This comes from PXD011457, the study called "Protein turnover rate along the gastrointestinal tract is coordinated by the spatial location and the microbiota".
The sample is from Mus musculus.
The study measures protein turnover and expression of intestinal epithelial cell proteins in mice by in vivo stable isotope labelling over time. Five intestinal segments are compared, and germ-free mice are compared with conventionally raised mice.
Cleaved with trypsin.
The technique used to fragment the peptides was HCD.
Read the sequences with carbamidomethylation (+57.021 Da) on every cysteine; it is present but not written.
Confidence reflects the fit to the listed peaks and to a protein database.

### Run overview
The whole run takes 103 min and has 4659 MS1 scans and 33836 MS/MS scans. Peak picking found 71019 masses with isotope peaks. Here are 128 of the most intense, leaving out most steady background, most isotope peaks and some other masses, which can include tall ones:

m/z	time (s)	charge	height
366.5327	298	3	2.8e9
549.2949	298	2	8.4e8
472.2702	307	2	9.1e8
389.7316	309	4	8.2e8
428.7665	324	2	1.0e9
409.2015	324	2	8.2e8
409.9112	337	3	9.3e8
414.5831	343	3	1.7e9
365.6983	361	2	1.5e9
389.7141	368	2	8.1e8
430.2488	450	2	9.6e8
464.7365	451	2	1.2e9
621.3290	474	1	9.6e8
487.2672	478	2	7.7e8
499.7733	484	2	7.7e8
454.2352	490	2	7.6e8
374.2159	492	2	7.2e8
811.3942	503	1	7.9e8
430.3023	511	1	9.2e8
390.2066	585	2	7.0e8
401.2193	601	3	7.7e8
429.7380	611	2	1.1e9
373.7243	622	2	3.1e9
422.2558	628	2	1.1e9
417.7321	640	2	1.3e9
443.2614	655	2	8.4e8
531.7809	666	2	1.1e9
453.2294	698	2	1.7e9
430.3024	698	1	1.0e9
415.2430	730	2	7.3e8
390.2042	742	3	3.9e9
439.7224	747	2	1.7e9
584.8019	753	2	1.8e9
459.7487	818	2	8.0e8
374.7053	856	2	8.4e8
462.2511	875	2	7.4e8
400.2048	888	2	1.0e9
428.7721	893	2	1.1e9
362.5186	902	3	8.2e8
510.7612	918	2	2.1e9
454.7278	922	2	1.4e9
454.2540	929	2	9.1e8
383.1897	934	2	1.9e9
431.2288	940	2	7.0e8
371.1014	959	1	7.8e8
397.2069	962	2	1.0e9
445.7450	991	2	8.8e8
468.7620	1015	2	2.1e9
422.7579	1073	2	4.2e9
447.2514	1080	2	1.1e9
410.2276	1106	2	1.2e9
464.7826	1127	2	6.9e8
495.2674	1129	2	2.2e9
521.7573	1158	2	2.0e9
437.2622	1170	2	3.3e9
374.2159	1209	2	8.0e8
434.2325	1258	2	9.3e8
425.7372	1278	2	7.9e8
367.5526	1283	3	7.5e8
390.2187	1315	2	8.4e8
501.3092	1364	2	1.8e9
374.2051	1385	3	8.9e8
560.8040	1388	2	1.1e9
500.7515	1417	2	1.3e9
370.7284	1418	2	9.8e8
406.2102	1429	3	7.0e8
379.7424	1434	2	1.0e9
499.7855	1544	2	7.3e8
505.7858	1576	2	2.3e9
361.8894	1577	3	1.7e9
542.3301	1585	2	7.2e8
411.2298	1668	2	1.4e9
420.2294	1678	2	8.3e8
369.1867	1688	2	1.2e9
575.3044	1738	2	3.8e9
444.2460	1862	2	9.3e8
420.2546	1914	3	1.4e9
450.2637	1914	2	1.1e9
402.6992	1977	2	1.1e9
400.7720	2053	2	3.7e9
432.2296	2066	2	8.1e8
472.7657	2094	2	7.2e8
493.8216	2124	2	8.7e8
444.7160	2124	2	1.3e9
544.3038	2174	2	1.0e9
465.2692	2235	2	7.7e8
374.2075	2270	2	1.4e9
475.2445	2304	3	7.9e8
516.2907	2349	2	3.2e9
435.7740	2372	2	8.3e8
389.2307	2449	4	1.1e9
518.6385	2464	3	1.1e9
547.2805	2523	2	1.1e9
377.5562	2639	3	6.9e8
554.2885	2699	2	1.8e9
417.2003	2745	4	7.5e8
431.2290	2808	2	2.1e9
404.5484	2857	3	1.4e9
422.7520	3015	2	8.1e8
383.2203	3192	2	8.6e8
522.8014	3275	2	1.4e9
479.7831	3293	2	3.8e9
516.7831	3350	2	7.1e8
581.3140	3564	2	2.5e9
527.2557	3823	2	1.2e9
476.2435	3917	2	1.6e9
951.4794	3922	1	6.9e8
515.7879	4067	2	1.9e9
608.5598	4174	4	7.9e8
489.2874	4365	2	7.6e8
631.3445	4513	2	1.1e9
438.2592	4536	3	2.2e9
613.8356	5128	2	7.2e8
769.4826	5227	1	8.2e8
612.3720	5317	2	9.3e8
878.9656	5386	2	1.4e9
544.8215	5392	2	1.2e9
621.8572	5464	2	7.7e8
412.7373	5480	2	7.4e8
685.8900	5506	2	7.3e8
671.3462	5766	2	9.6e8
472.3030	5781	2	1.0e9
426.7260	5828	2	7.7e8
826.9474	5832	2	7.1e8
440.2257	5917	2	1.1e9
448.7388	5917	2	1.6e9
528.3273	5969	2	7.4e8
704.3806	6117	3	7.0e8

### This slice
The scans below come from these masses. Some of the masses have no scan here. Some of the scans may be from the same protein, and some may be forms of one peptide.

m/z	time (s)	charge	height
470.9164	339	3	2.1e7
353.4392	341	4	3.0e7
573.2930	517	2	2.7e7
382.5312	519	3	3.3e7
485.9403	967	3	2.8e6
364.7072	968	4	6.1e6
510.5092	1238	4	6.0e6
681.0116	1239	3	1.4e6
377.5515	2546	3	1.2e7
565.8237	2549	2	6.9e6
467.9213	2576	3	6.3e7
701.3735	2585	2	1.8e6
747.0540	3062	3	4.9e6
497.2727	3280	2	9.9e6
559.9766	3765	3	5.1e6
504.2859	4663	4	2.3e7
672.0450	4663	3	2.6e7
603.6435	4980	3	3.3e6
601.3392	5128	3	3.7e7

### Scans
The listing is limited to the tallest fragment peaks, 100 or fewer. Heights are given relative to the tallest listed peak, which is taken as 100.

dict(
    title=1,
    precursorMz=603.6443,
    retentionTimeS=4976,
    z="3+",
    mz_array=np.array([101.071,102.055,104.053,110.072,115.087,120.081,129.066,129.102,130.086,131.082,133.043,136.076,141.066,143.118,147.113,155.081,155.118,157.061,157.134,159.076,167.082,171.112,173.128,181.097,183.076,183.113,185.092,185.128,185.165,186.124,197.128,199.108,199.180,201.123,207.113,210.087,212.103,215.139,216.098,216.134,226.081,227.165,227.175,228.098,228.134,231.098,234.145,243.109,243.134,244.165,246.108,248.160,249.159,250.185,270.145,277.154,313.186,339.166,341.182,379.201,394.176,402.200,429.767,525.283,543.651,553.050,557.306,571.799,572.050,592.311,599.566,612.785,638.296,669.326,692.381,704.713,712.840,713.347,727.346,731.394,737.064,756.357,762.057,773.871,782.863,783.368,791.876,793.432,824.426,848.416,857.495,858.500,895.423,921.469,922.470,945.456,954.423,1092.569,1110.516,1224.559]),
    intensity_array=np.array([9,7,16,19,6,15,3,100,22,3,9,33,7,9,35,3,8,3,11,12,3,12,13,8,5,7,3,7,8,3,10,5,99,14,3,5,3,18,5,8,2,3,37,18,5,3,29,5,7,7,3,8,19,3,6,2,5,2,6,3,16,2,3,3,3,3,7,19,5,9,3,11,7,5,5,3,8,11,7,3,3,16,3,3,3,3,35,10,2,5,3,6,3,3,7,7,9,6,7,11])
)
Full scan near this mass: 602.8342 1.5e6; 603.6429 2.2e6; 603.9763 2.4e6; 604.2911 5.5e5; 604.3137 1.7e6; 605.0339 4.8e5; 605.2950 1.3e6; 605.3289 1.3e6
Candidate sequences: {"LLASSINGVRCPFCSK": 0.99}
Peak annotations: 120.081: imm(F); 129.102: y1-H2O; 130.086: y1-NH3; 133.043: imm(C(cam)); 147.113: y1; 199.180: a2; 216.134: y2-H2O; 227.175: b2; 228.098: internal ASS-H2O; 234.145: y2; 246.108: internal ASS; 394.176: y3; 402.200: internal SSIN; 612.785: y10 2+; 638.296: y5; 669.326: y11 2+; 712.840: y12 2+; 713.347: y12 2+ 13C; 756.357: y13 2+; 783.368: y14-NH3 2+; 791.876: y14 2+; 848.416: y15 2+; 954.423: y7; 1110.516: y9; 1224.559: y10

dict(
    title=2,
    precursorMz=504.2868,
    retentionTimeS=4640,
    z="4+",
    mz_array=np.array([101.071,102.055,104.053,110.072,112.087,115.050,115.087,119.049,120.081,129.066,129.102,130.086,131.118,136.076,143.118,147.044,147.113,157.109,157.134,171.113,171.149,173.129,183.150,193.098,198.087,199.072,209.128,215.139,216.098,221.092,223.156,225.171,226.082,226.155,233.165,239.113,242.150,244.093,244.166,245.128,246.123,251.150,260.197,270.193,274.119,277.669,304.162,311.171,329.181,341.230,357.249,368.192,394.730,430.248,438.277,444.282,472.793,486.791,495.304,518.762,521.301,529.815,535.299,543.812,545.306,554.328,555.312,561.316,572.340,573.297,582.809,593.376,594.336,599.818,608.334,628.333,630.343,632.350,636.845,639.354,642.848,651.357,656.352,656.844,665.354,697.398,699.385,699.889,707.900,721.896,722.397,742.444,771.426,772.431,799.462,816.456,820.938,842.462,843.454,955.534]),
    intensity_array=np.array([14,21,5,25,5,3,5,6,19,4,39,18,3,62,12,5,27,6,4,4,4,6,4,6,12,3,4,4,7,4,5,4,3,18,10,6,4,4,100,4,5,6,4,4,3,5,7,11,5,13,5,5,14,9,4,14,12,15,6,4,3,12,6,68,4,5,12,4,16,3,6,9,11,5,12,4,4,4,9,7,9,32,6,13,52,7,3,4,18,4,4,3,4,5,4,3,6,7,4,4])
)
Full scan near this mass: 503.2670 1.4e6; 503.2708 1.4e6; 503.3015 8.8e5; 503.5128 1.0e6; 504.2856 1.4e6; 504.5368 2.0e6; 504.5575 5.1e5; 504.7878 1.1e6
Candidate sequences: {"RIAYGARALNEGGLQSIPK": 0.99}
Peak annotations: 101.071: imm(Q); 102.055: imm(E); 112.087: imm(R-NH3); 115.050: internal GG; 129.066: internal GA; 129.102: y1-H2O; 130.086: y1-NH3; 136.076: imm(Y); 143.118: internal GL-CO; 147.113: y1; 171.113: internal GL; 193.098: internal YG-CO; 198.087: internal QS-H2O; 216.098: internal QS; 221.092: internal YG; 226.082: internal NE-H2O; 226.155: y2-H2O; 242.150: internal LQ; 244.093: internal NE; 244.166: y2; 270.193: b2; 277.669: y5-H2O 2+; 311.171: internal LQS-H2O; 329.181: internal LQS; 341.230: b3; 357.249: y3; 394.730: b7 2+; 430.248: b8 2+; 444.282: y4; 486.791: b9 2+; 535.299: b10-NH3 2+; 543.812: b10 2+; 554.328: y5-H2O; 555.312: y5-NH3; 561.316: b5; 572.340: y5; 599.818: b11-NH3 2+; 608.334: b11 2+; 628.333: b12-NH3 2+; 632.350: b6; 636.845: b12 2+; 656.352: b13-H2O 2+; 656.844: b13-NH3 2+; 665.354: b13 2+; 721.896: b14 2+; 722.397: b14 2+ 13C; 742.444: y7; 771.426: b7-NH3; 799.462: y8; 842.462: b8-NH3

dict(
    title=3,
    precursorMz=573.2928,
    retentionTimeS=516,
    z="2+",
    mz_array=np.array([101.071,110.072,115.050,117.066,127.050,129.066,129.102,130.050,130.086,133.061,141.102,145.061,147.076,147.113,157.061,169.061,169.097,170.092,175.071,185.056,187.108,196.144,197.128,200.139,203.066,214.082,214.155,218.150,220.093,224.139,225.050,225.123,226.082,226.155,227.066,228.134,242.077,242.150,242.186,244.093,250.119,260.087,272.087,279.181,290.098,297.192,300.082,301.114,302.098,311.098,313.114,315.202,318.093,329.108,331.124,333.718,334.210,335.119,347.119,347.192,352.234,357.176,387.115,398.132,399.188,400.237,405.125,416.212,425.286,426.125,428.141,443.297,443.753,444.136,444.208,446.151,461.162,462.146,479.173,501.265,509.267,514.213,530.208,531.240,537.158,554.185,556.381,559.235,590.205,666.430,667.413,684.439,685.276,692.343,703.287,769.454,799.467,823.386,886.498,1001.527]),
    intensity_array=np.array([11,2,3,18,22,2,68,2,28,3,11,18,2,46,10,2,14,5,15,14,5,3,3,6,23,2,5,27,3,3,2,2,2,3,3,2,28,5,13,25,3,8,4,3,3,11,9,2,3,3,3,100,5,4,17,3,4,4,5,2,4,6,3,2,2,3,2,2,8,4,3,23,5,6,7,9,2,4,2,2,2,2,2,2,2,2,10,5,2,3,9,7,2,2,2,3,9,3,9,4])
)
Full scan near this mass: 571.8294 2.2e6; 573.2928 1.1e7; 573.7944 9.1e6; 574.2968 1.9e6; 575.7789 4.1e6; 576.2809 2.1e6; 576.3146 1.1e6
Candidate sequences: {"GSDSDQLKPAK": 0.99}
Peak annotations: 101.071: imm(Q); 117.066: a2; 127.050: b2-H2O; 129.102: y1-H2O; 130.086: y1-NH3; 141.102: internal PA-CO; 145.061: b2; 147.113: y1; 169.097: internal PA; 175.071: internal SD-CO; 185.056: internal SD-H2O; 200.139: y2-H2O; 203.066: internal SD; 214.155: internal QL-CO; 218.150: y2; 226.155: internal KP; 242.077: b3-H2O; 242.150: internal QL; 242.186: internal LK; 244.093: internal DQ; 260.087: b3; 272.087: internal SDS-H2O; 290.098: internal SDS; 297.192: y3-H2O; 300.082: internal DSD-H2O; 313.114: internal SDQ-H2O; 315.202: y3; 318.093: internal DSD; 329.108: b4-H2O; 331.124: internal SDQ; 334.210: y6-NH3 2+; 347.119: b4; 357.176: internal DQL; 400.237: y7 2+; 405.125: internal SDSD; 425.286: y4-H2O; 443.297: y4; 443.753: y8 2+; 444.136: b5-H2O; 444.208: internal SDQL; 446.151: internal DSDQ; 462.146: b5; 501.265: y9 2+; 556.381: y5; 590.205: b6; 667.413: y6-NH3; 684.439: y6; 685.276: b7-H2O; 703.287: b7; 799.467: y7; 886.498: y8; 1001.527: y9

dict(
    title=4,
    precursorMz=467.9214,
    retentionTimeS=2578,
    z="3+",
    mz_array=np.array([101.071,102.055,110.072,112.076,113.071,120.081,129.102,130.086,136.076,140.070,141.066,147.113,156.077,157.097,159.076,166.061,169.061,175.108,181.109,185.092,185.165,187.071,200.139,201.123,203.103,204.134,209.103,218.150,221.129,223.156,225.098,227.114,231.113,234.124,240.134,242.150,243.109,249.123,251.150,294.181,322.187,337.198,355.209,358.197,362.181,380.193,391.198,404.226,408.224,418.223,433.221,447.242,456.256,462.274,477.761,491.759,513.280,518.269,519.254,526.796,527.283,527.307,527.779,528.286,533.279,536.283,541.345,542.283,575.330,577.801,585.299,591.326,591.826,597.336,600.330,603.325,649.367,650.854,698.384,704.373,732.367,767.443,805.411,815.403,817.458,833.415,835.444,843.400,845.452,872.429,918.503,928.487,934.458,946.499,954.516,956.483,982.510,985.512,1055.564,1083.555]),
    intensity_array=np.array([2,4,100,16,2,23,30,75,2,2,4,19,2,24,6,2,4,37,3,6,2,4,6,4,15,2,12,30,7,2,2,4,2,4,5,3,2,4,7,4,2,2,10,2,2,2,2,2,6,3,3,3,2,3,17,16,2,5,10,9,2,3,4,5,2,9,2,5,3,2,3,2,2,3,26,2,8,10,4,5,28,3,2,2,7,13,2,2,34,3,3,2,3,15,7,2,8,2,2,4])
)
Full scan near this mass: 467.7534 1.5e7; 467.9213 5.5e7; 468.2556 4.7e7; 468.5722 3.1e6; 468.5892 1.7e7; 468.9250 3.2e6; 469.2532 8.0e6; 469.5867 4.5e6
Candidate sequences: {"TTFERGLELHAK": 0.99}
Peak annotations: 102.055: imm(E); 110.072: imm(H); 120.081: imm(F); 129.102: y1-H2O; 130.086: y1-NH3; 147.113: y1; 175.108: a2; 181.109: internal HA-CO; 185.092: b2-H2O; 200.139: y2-H2O; 201.123: y2-NH3; 203.103: b2; 209.103: internal HA; 218.150: y2; 221.129: internal TF-CO; 223.156: internal LH-CO; 231.113: internal TF-H2O; 249.123: internal TF; 251.150: internal LH; 322.187: internal LHA; 337.198: y3-H2O; 355.209: y3; 362.181: internal ELH-H2O; 380.193: internal ELH; 433.221: internal FER; 456.256: internal ERGL; 462.274: y8 2+; 526.796: y9 2+; 591.326: y10-H2O 2+; 591.826: y10-H2O 2+ 13C; 597.336: y5; 600.330: y10 2+; 650.854: y11 2+; 767.443: y7; 934.458: b8

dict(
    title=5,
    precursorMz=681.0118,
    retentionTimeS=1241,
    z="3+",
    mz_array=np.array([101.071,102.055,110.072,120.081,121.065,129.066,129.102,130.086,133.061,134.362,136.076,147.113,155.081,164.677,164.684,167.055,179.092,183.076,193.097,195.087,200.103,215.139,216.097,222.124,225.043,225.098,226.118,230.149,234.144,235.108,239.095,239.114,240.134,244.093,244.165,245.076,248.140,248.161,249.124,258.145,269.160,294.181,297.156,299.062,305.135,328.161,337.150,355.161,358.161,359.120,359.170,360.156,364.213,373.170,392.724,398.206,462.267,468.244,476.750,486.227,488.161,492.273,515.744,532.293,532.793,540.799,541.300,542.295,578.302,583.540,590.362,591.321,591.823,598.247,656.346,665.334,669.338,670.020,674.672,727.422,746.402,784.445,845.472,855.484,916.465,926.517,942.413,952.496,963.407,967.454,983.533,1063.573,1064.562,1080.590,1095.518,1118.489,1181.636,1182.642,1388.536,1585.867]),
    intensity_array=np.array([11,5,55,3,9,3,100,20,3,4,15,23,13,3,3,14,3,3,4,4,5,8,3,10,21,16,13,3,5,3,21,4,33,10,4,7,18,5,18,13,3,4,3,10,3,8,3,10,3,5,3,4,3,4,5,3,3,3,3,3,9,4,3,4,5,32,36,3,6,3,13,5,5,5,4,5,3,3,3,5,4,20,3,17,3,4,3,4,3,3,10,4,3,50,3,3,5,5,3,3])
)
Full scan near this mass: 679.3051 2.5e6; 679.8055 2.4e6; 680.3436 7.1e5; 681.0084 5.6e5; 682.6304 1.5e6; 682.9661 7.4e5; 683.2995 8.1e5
Candidate sequences: {"EKDQDELTPGAAGHSRVTK picked at isotope +2": 0.99}
Peak annotations: 101.071: imm(Q); 102.055: a1; 110.072: imm(H); 121.065: b2-NH3 2+; 129.066: internal GA; 129.102: y1-H2O; 130.086: y1-NH3; 147.113: y1; 155.081: internal PG; 195.087: internal GH; 200.103: internal GAA; 215.139: internal LT; 216.097: internal DQ-CO; 225.098: internal HS; 226.118: internal PGA; 230.149: a2; 240.134: b2-H2O; 244.093: internal DQ; 245.076: internal DE; 248.161: y2; 258.145: b2; 297.156: internal PGAA; 355.161: b3-H2O; 358.161: internal DEL; 359.120: internal DQD; 364.213: y6 2+; 373.170: b3; 392.724: y7 2+; 488.161: internal DQDE; 492.273: y10 2+; 540.799: y11 2+; 541.300: y11 2+ 13C; 590.362: y5; 591.321: y12 2+; 591.823: y12 2+ 13C; 598.247: b5-H2O; 674.672: parent-NH3 3+; 727.422: y6; 784.445: y7; 855.484: y8; 926.517: y9; 942.413: b8-NH3; 983.533: y10; 1063.573: y11-NH3; 1080.590: y11; 1181.636: y12; 1182.642: y12 13C

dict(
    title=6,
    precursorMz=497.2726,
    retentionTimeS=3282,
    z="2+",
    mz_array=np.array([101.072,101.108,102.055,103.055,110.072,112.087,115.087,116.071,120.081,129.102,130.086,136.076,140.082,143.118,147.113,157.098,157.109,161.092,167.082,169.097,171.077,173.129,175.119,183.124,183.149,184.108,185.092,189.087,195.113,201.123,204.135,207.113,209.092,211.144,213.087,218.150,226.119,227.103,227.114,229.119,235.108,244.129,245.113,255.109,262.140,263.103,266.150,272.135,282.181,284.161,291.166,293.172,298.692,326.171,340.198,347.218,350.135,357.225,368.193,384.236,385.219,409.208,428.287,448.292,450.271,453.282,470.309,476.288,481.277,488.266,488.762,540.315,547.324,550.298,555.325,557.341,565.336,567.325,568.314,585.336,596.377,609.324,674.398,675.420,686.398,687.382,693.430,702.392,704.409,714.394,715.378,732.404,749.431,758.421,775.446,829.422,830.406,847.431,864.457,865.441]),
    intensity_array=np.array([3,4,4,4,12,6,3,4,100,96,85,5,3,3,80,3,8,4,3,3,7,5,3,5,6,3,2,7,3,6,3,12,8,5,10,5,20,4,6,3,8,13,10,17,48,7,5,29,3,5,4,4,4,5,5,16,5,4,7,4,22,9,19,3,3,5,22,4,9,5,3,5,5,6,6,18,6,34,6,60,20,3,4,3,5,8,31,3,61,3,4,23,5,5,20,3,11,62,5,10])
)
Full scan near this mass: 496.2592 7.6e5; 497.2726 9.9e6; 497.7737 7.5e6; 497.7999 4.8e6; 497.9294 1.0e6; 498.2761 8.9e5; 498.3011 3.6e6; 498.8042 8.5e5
Candidate sequences: {"RDILSFDK": 0.99}
Peak annotations: 101.108: imm(K); 112.087: imm(R-NH3); 120.081: imm(F); 129.102: y1-H2O; 130.086: y1-NH3; 147.113: y1; 173.129: internal LS-CO; 201.123: internal LS; 207.113: internal SF-CO; 229.119: internal DI; 235.108: internal SF; 244.129: y2-H2O; 245.113: y2-NH3; 255.109: b2-NH3; 262.140: y2; 263.103: internal FD; 272.135: b2; 293.172: b5 2+; 350.135: internal SFD; 357.225: a3; 368.193: b3-NH3; 385.219: b3; 409.208: y3; 481.277: b4-NH3; 488.266: parent-H2O 2+; 488.762: parent-NH3 2+; 557.341: a5; 567.325: b5-H2O; 568.314: b5-NH3; 585.336: b5; 609.324: y5; 704.409: a6; 714.394: b6-H2O; 715.378: b6-NH3; 732.404: b6; 829.422: b7-H2O; 830.406: b7-NH3; 847.431: b7

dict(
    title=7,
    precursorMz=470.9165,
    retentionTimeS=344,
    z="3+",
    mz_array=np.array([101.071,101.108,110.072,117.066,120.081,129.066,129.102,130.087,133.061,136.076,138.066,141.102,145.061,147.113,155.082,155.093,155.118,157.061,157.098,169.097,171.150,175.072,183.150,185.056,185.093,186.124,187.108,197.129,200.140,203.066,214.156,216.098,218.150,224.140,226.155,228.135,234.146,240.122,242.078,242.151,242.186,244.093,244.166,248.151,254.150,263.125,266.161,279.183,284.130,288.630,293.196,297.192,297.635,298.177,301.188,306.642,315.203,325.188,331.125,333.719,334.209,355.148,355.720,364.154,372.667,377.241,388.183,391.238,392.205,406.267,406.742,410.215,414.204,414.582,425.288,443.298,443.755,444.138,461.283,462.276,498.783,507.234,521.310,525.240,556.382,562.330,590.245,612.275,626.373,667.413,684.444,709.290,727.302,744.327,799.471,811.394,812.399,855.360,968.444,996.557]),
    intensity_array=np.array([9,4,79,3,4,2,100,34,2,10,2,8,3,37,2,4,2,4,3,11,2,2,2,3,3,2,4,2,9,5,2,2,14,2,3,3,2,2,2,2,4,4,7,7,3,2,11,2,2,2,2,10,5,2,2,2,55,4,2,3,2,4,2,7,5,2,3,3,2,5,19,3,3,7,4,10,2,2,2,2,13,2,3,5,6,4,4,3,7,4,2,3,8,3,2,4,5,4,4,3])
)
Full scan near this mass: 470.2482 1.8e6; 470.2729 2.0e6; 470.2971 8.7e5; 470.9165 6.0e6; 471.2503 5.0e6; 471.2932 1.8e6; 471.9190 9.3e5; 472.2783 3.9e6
Relative to scan 3, the neutral mass is about 265.16 Da heavier. The peaks in common include scan 3's y1, y2, y3, y4, y5, y6, y7 and y8 2+. Moved by the same mass: that scan's b2 to 410.215 (b4 here), b3 to 525.240 (b5 here), b4 to 612.275 (b6 here), b5 to 727.302 (b7 here), b6 to 855.360 (b8 here).
Candidate sequences: {"HKGSDSDQLKPAK": 0.99}
Peak annotations: 101.071: imm(Q); 101.108: imm(K); 110.072: imm(H); 117.066: internal GS-CO; 129.102: y1-H2O; 130.087: y1-NH3; 141.102: internal PA-CO; 145.061: internal GS; 147.113: y1; 169.097: internal PA; 175.072: internal SD-CO; 185.056: internal SD-H2O; 186.124: internal KG; 200.140: y2-H2O; 203.066: internal SD; 214.156: internal QL-CO; 216.098: internal DQ-CO; 218.150: y2; 226.155: internal KP; 242.151: internal QL; 242.186: internal LK; 244.093: internal DQ; 248.151: b2-H2O; 263.125: b5 2+; 266.161: b2; 297.192: y3-H2O; 297.635: b6-H2O 2+; 298.177: y3-NH3; 306.642: b6 2+; 315.203: y3; 331.125: internal SDQ; 334.209: y6-NH3 2+; 355.148: b7-H2O 2+; 364.154: b7 2+; 388.183: internal KGSD; 392.205: b4-H2O; 410.215: b4; 425.288: y4-H2O; 443.298: y4; 443.755: y8 2+; 507.234: b5-H2O; 525.240: b5; 556.382: y5; 612.275: b6; 667.413: y6-NH3; 684.444: y6; 709.290: b7-H2O; 727.302: b7; 799.471: y7; 855.360: b8; 968.444: b9

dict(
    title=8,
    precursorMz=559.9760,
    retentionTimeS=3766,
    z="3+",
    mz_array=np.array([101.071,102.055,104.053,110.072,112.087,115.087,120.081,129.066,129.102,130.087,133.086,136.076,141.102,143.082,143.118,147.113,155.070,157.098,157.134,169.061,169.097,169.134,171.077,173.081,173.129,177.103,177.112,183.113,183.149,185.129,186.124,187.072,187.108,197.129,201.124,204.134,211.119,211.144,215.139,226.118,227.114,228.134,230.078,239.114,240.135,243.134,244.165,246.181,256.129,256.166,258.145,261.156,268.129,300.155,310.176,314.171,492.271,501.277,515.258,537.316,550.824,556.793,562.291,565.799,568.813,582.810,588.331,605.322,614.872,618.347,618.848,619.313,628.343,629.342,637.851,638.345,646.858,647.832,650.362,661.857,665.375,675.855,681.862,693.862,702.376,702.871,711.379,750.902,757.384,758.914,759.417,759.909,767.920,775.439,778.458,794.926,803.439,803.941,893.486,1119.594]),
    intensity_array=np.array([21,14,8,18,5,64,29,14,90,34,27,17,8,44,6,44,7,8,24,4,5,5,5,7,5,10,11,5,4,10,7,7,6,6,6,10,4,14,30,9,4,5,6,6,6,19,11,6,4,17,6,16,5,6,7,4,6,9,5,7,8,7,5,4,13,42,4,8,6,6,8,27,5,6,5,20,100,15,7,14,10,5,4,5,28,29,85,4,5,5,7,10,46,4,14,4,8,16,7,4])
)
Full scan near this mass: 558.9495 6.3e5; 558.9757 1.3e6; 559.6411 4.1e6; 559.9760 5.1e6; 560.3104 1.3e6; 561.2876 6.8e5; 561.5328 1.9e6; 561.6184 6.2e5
Candidate sequences: {"AALEGVSRDLQARYK picked at isotope +1": 0.99}
Peak annotations: 101.071: imm(Q); 102.055: imm(E); 112.087: imm(R-NH3); 115.087: a2; 129.102: y1-H2O; 130.087: y1-NH3; 136.076: imm(Y); 143.082: b2; 147.113: y1; 157.098: internal GV; 157.134: internal AL-CO; 169.061: internal EG-H2O; 169.097: internal VS-H2O; 185.129: internal AL; 187.072: internal EG; 187.108: internal VS; 215.139: internal LE-CO; 243.134: internal LE; 256.166: b3; 300.155: internal LEG; 310.176: y2; 314.171: internal ALE; 537.316: y4; 562.291: b11-NH3 2+; 568.813: y9 2+; 618.347: y10 2+; 618.848: y10 2+ 13C; 637.851: y11-H2O 2+; 638.345: y11-NH3 2+; 646.858: y11 2+; 665.375: y5; 675.855: b13-NH3 2+; 702.376: y12-H2O 2+; 702.871: y12-NH3 2+; 711.379: y12 2+; 758.914: y13-H2O 2+; 759.417: y13-H2O 2+ 13C; 767.920: y13 2+; 778.458: y6; 794.926: y14-NH3 2+; 803.439: y14 2+; 803.941: y14 2+ 13C; 893.486: y7; 1119.594: y9-NH3

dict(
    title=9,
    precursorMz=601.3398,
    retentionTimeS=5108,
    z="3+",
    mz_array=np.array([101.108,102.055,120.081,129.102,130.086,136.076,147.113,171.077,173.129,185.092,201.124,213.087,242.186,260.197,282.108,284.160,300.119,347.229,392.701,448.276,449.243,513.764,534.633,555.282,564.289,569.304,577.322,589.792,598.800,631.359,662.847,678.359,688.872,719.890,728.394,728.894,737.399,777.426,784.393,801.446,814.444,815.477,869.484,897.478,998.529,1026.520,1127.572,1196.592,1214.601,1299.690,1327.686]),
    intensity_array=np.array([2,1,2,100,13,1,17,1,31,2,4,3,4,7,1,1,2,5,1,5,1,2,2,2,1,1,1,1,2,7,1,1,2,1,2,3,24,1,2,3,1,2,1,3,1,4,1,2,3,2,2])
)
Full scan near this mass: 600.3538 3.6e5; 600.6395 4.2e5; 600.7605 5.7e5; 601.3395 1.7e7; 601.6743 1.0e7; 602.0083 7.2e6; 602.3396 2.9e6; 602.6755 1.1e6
Candidate sequences: {"SLKPDSIRSQLETSLK": 0.99}
Peak annotations: 101.108: imm(K); 102.055: imm(E); 129.102: y1-H2O; 130.086: y1-NH3; 147.113: y1; 173.129: a2; 185.092: internal PD-CO; 201.124: b2; 213.087: internal PD; 242.186: y2-H2O; 260.197: y2; 282.108: internal PDS-H2O; 300.119: internal PDS; 347.229: y3; 448.276: y4; 534.633: y14 3+; 569.304: internal PDSIR; 577.322: y5; 631.359: y11 2+; 688.872: y12 2+; 728.394: b13 2+; 728.894: b13 2+ 13C; 737.399: y13 2+; 801.446: y14 2+

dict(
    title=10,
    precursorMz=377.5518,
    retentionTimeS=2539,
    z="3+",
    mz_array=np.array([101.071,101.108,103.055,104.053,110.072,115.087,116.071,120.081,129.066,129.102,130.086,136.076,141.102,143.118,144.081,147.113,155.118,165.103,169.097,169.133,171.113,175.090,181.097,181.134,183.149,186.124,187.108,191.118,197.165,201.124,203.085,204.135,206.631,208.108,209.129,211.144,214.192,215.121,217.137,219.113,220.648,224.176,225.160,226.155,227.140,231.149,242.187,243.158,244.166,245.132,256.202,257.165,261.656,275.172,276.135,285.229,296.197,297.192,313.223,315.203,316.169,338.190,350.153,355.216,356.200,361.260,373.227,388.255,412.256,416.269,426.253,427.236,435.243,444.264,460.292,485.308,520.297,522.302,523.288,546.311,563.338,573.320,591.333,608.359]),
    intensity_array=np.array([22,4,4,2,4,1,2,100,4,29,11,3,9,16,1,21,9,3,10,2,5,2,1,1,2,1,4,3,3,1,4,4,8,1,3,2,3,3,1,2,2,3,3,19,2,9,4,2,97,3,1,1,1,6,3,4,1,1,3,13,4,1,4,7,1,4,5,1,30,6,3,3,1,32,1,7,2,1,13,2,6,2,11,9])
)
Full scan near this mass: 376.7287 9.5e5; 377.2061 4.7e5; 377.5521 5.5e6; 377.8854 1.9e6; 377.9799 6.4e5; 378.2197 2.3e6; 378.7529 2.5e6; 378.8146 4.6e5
Candidate sequences: {"KLMAFQPAPK": 0.99}
Peak annotations: 101.071: imm(Q); 101.108: a1; 104.053: imm(M); 120.081: imm(F); 129.102: y1-H2O; 130.086: y1-NH3; 141.102: internal PA-CO; 147.113: y1; 169.097: internal PA; 175.090: internal MA-CO; 191.118: internal AF-CO; 203.085: internal MA; 206.631: y4 2+; 214.192: a2; 217.137: internal LM-CO; 219.113: internal AF; 224.176: b2-H2O; 225.160: b2-NH3; 226.155: y2-H2O; 227.140: y2-NH3; 242.187: b2; 244.166: y2; 245.132: internal LM; 276.135: internal FQ; 297.192: y3-H2O; 315.203: y3; 316.169: internal LMA; 350.153: internal MAF; 355.216: b3-H2O; 356.200: b3-NH3; 373.227: b3; 412.256: y4; 416.269: a4; 426.253: b4-H2O; 427.236: b4-NH3; 435.243: b8-H2O 2+; 444.264: b4; 523.288: y5-NH3; 563.338: a5; 573.320: b5-H2O; 591.333: b5

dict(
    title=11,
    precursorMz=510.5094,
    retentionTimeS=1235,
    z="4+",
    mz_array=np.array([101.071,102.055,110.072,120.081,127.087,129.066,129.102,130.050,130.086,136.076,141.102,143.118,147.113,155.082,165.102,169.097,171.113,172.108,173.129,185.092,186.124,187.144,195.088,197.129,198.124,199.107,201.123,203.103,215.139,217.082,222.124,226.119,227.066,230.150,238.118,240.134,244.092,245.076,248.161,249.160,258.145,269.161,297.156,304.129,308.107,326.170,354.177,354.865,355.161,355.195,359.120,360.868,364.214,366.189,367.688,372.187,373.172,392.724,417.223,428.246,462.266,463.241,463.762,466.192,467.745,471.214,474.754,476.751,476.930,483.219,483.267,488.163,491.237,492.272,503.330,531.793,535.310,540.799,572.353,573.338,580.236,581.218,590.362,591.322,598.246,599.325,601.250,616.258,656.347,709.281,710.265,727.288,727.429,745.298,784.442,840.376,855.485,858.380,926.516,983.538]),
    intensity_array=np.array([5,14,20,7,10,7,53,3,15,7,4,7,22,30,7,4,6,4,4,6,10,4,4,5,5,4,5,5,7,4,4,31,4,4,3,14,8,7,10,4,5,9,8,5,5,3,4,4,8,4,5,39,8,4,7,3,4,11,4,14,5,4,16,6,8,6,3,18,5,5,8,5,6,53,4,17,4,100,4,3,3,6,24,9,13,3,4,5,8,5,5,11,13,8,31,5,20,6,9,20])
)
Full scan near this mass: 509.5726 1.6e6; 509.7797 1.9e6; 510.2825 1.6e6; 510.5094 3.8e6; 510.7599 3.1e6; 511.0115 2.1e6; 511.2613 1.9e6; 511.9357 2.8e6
Candidate sequences: {"EKDQDELTPGAAGHSRVTK": 0.99}
Peak annotations: 101.071: imm(Q); 102.055: a1; 110.072: imm(H); 127.087: internal PG-CO; 129.066: internal GA; 129.102: y1-H2O; 130.086: y1-NH3; 147.113: y1; 155.082: internal PG; 171.113: internal TP-CO; 173.129: internal VT-CO; 187.144: internal LT-CO; 195.088: internal GH; 197.129: internal LT-H2O; 199.107: internal TP; 201.123: internal VT; 215.139: internal LT; 217.082: internal DE-CO; 226.119: internal PGA; 227.066: internal DE-H2O; 230.150: a2; 240.134: b2-H2O; 244.092: internal DQ; 245.076: internal DE; 248.161: y2; 258.145: b2; 297.156: internal PGAA; 354.177: internal PGAAG; 355.161: b3-H2O; 359.120: internal DQD; 360.868: y11 3+; 364.214: y6 2+; 372.187: internal KDQ; 373.172: b3; 392.724: y7 2+; 428.246: y8 2+; 463.762: y9 2+; 471.214: b8-H2O 2+; 483.219: b4-H2O; 483.267: y10-H2O 2+; 488.163: internal DQDE; 491.237: internal PGAAGH; 492.272: y10 2+; 503.330: y4; 531.793: y11-H2O 2+; 540.799: y11 2+; 572.353: y5-H2O; 573.338: y5-NH3; 590.362: y5; 591.322: y12 2+; 598.246: b5-H2O; 616.258: b5; 727.288: b6-H2O; 745.298: b6; 784.442: y7; 840.376: b7-H2O; 855.485: y8; 858.380: b7; 926.516: y9; 983.538: y10

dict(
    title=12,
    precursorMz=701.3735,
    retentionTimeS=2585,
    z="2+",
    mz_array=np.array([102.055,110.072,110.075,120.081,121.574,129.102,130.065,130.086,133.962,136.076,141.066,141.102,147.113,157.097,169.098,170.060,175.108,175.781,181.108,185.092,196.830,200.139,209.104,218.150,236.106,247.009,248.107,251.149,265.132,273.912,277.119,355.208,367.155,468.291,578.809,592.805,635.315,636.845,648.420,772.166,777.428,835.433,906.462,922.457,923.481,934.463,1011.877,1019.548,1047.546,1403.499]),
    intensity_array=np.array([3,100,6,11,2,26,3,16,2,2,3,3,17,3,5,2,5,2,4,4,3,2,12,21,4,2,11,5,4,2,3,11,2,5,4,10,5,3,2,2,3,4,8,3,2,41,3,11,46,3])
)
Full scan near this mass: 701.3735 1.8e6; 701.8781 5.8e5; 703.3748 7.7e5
The same neutral mass as scan 4, in a different charge state and at about the same time. Recurring here: that scan's b8, y1, y2 and y3.
Candidate sequences: {"TTFERGLELHAK": 0.90}
Peak annotations: 102.055: imm(E); 110.072: imm(H); 120.081: imm(F); 129.102: y1-H2O; 130.086: y1-NH3; 147.113: y1; 175.108: a2; 181.108: internal HA-CO; 185.092: b2-H2O; 200.139: y2-H2O; 209.104: internal HA; 218.150: y2; 251.149: internal LH; 277.119: internal FE; 355.208: y3; 468.291: y4; 592.805: b10 2+; 635.315: b5; 906.462: a8; 934.463: b8; 1019.548: a9; 1047.546: b9

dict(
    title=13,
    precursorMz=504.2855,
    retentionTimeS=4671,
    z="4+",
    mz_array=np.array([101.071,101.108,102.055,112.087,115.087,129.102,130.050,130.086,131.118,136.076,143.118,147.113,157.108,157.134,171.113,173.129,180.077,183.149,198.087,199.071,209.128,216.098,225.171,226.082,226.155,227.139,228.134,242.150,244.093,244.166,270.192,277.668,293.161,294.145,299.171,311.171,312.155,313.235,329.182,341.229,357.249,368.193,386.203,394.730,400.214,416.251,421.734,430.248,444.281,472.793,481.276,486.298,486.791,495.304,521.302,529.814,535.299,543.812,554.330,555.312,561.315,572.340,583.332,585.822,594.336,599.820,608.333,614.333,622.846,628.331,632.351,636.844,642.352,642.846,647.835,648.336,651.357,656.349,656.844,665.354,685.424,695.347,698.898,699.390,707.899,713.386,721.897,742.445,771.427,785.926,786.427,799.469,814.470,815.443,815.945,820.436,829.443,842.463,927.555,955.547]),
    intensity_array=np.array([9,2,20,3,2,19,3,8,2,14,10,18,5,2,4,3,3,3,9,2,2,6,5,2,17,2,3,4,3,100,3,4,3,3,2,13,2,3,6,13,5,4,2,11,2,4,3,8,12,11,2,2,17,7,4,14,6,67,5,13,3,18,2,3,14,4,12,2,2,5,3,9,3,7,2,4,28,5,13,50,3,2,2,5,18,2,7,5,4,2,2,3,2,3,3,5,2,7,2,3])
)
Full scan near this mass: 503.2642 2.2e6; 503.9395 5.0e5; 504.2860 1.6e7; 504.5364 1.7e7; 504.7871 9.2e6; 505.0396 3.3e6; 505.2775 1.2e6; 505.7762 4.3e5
The same precursor as scan 2. The peaks in common include scan 2's b14 2+, y1, y2, y3, y4, y5, y7 and y8.
Candidate sequences: {"RIAYGARALNEGGLQSIPK": 0.99}
Peak annotations: 101.071: imm(Q); 101.108: imm(K); 102.055: imm(E); 112.087: imm(R-NH3); 129.102: y1-H2O; 130.086: y1-NH3; 136.076: imm(Y); 143.118: internal GL-CO; 147.113: y1; 171.113: internal GL; 198.087: internal QS-H2O; 216.098: internal QS; 226.082: internal NE-H2O; 226.155: y2-H2O; 227.139: y2-NH3; 228.134: internal LN; 242.150: internal LQ; 244.093: internal NE; 244.166: y2; 270.192: b2; 277.668: y5-H2O 2+; 299.171: internal ALN; 311.171: internal LQS-H2O; 313.235: a3; 329.182: internal LQS; 341.229: b3; 357.249: y3; 386.203: internal GLQS; 394.730: b7 2+; 421.734: b8-NH3 2+; 430.248: b8 2+; 444.281: y4; 486.791: b9 2+; 535.299: b10-NH3 2+; 543.812: b10 2+; 554.330: y5-H2O; 555.312: y5-NH3; 561.315: b5; 572.340: y5; 599.820: b11-NH3 2+; 608.333: b11 2+; 628.331: b12-NH3 2+; 632.351: b6; 636.844: b12 2+; 656.349: b13-H2O 2+; 656.844: b13-NH3 2+; 665.354: b13 2+; 685.424: y6; 713.386: b14-NH3 2+; 721.897: b14 2+; 742.445: y7; 771.427: b7-NH3; 785.926: b15 2+; 786.427: b15 2+ 13C; 799.469: y8; 820.436: b16-H2O 2+; 829.443: b16 2+; 842.463: b8-NH3; 955.547: b9-NH3

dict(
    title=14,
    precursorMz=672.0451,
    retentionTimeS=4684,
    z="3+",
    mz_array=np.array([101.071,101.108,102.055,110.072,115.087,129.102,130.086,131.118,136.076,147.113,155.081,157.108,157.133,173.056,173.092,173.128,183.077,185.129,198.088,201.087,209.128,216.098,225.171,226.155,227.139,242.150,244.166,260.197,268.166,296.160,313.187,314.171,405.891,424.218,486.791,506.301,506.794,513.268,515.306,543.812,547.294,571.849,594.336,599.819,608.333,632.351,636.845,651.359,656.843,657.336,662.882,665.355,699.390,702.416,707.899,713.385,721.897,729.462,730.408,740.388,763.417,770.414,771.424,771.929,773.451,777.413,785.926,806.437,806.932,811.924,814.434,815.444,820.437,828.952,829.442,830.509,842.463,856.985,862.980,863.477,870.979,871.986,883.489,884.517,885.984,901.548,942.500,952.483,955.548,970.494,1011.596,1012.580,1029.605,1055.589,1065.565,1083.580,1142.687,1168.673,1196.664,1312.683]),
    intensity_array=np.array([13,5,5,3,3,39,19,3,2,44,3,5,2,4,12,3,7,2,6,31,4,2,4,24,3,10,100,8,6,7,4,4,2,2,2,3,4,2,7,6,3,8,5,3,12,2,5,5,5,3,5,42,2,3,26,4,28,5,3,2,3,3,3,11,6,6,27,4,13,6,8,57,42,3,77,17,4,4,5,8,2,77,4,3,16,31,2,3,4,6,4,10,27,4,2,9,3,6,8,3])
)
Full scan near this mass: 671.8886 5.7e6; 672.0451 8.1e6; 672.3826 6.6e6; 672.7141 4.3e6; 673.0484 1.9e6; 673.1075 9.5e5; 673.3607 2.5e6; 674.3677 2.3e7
The same neutral mass as scan 13, in a different charge state and at about the same time. The peaks in common include that scan's b11 2+, b12 2+, b13 2+, b14 2+, b15 2+, b16 2+, y1 and y2.
Candidate sequences: {"RIAYGARALNEGGLQSIPK": 0.99}
Peak annotations: 101.071: imm(Q); 101.108: imm(K); 102.055: imm(E); 129.102: y1-H2O; 130.086: y1-NH3; 136.076: imm(Y); 147.113: y1; 157.133: internal IA-CO; 185.129: internal IA; 198.088: internal QS-H2O; 216.098: internal QS; 226.155: y2-H2O; 227.139: y2-NH3; 242.150: internal LQ; 244.166: y2; 486.791: b9 2+; 513.268: y10-NH3 2+; 543.812: b10 2+; 599.819: b11-NH3 2+; 608.333: b11 2+; 632.351: b6; 636.845: b12 2+; 656.843: b13-NH3 2+; 665.355: b13 2+; 713.385: b14-NH3 2+; 721.897: b14 2+; 771.424: b7-NH3; 777.413: b15-NH3 2+; 785.926: b15 2+; 820.437: b16-H2O 2+; 829.442: b16 2+; 842.463: b8-NH3; 885.984: b17 2+; 955.548: b9-NH3; 1312.683: b13-NH3

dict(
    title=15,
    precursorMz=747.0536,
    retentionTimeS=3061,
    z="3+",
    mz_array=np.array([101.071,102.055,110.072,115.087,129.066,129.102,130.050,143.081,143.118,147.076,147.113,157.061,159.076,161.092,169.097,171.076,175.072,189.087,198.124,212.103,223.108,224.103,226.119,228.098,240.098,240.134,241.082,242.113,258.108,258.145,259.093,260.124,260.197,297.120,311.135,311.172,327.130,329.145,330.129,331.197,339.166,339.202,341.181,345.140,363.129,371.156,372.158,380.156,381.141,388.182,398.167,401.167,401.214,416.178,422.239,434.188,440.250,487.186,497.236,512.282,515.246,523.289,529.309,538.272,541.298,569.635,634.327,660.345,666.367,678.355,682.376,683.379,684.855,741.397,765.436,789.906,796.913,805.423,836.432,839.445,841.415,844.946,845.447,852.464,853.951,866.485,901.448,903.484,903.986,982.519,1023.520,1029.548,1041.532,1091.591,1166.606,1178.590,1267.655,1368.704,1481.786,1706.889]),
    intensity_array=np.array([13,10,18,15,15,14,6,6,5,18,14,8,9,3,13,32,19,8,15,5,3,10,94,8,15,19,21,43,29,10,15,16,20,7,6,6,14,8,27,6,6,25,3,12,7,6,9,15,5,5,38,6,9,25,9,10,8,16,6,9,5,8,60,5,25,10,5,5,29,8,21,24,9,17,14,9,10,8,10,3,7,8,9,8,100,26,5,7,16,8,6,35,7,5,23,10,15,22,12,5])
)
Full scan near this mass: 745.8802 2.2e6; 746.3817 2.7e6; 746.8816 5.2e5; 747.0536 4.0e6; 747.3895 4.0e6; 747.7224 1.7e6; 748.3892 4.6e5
Candidate sequences: {"SSTSAVPQITTHYTVHPREK": 0.99}
Peak annotations: 101.071: imm(Q); 102.055: imm(E); 110.072: imm(H); 129.102: y1-H2O; 147.076: a2; 147.113: y1; 157.061: b2-H2O; 159.076: internal SA; 161.092: internal ST-CO; 171.076: internal ST-H2O; 175.072: b2; 189.087: internal ST; 198.124: internal PQ-CO; 226.119: internal PQ; 242.113: internal TSA-H2O; 258.108: b3-H2O; 258.145: y2-H2O; 260.124: internal TSA; 339.202: internal PQI; 345.140: b4-H2O; 416.178: b5-H2O; 434.188: b5; 440.250: internal PQIT; 512.282: y4-NH3; 515.246: b6-H2O; 529.309: y4; 541.298: internal PQITT; 634.327: y10 2+; 666.367: y5; 678.355: internal PQITTH; 684.855: y11 2+; 741.397: y12 2+; 765.436: y6; 796.913: y13-NH3 2+; 805.423: y13 2+; 844.946: y14-H2O 2+; 845.447: y14-NH3 2+; 853.951: y14 2+; 866.485: y7; 903.484: y15 2+; 1029.548: y8; 1166.606: y9; 1267.655: y10; 1368.704: y11; 1481.786: y12; 1706.889: y14

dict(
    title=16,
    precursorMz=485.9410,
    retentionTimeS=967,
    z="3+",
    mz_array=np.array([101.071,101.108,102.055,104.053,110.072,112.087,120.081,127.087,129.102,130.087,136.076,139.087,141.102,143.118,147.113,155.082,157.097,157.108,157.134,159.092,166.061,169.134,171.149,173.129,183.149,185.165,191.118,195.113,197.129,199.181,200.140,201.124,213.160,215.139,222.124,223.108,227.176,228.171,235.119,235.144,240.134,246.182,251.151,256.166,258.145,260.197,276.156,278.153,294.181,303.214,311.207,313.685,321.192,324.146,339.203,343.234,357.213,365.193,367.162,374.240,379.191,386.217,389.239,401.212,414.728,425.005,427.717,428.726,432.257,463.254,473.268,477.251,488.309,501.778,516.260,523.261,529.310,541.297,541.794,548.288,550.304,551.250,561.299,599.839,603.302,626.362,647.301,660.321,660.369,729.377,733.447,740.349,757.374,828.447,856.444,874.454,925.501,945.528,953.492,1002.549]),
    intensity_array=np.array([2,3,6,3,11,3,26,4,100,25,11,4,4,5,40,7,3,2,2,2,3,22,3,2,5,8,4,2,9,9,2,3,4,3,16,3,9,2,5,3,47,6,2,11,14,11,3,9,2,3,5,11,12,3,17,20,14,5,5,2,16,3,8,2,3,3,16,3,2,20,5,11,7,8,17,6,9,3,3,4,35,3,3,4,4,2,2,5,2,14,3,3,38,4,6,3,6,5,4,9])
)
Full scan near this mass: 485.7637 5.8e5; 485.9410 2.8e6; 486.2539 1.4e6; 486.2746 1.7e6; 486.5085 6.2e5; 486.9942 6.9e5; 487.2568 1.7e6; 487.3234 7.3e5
Candidate sequences: {"EKVPGPDRPHPVK": 0.99}
Peak annotations: 101.108: imm(K); 102.055: a1; 110.072: imm(H); 112.087: imm(R-NH3); 129.102: y1-H2O; 130.087: y1-NH3; 147.113: y1; 228.171: y2-H2O; 240.134: b2-H2O; 246.182: y2; 258.145: b2; 339.203: b3-H2O; 343.234: y3; 357.213: b3; 367.162: internal PGPD; 473.268: y8 2+; 501.778: y9 2+; 523.261: internal PGPDR; 541.297: y10-H2O 2+; 541.794: y10-NH3 2+; 548.288: b10-H2O 2+; 550.304: y10 2+; 599.839: y11 2+; 603.302: internal PDRPH; 733.447: y6; 945.528: y8; 1002.549: y9

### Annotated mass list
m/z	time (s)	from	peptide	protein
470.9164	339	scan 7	HKGSDSDQLKPAK	Etfdh
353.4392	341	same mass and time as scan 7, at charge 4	HKGSDSDQLKPAK	Etfdh
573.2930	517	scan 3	GSDSDQLKPAK	Etfdh
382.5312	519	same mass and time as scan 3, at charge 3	GSDSDQLKPAK	Etfdh
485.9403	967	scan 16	EKVPGPDRPHPVK	Safb2
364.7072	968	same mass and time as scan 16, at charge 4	EKVPGPDRPHPVK	Safb2
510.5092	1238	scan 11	EKDQDELTPGAAGHSRVTK	Safb2
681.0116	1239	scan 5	EKDQDELTPGAAGHSRVTK picked at isotope +2	Safb2
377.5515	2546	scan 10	KLMAFQPAPK	Pycr2
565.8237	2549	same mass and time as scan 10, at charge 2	KLMAFQPAPK	Pycr2
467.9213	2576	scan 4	TTFERGLELHAK	Etfdh
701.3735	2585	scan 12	TTFERGLELHAK	Etfdh
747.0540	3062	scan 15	SSTSAVPQITTHYTVHPREK	Etfdh
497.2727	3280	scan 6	RDILSFDK	Safb2
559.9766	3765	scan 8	AALEGVSRDLQARYK picked at isotope +1	Trim32
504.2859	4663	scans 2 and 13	RIAYGARALNEGGLQSIPK	Etfdh
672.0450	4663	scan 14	RIAYGARALNEGGLQSIPK	Etfdh
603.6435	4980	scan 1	LLASSINGVRCPFCSK	Trim32
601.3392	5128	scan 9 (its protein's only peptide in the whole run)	SLKPDSIRSQLETSLK	Akr7a2 (rests on one peptide)

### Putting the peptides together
- Scans 1 and 8: 2 peptides of E3 ubiquitin-protein ligase TRIM32 (Trim32, Q8CH72). These scans cover residues 52-67 and 169-183 of its 655 residues.
- Scans 2, 3, 4, 7, 12, 13, 14 and 15: 5 peptides of Electron transfer flavoprotein-ubiquinone oxidoreductase, mitochondrial (Etfdh, Q921G7). These scans cover residues 33-52, 228-239, 357-375 and 487-499 of its 616 residues.
- Scans 5, 6, 11 and 16: 3 peptides of Scaffold attachment factor B2 (Safb2, Q80YR5). These scans cover residues 546-558, 586-604 and 651-658 of its 991 residues.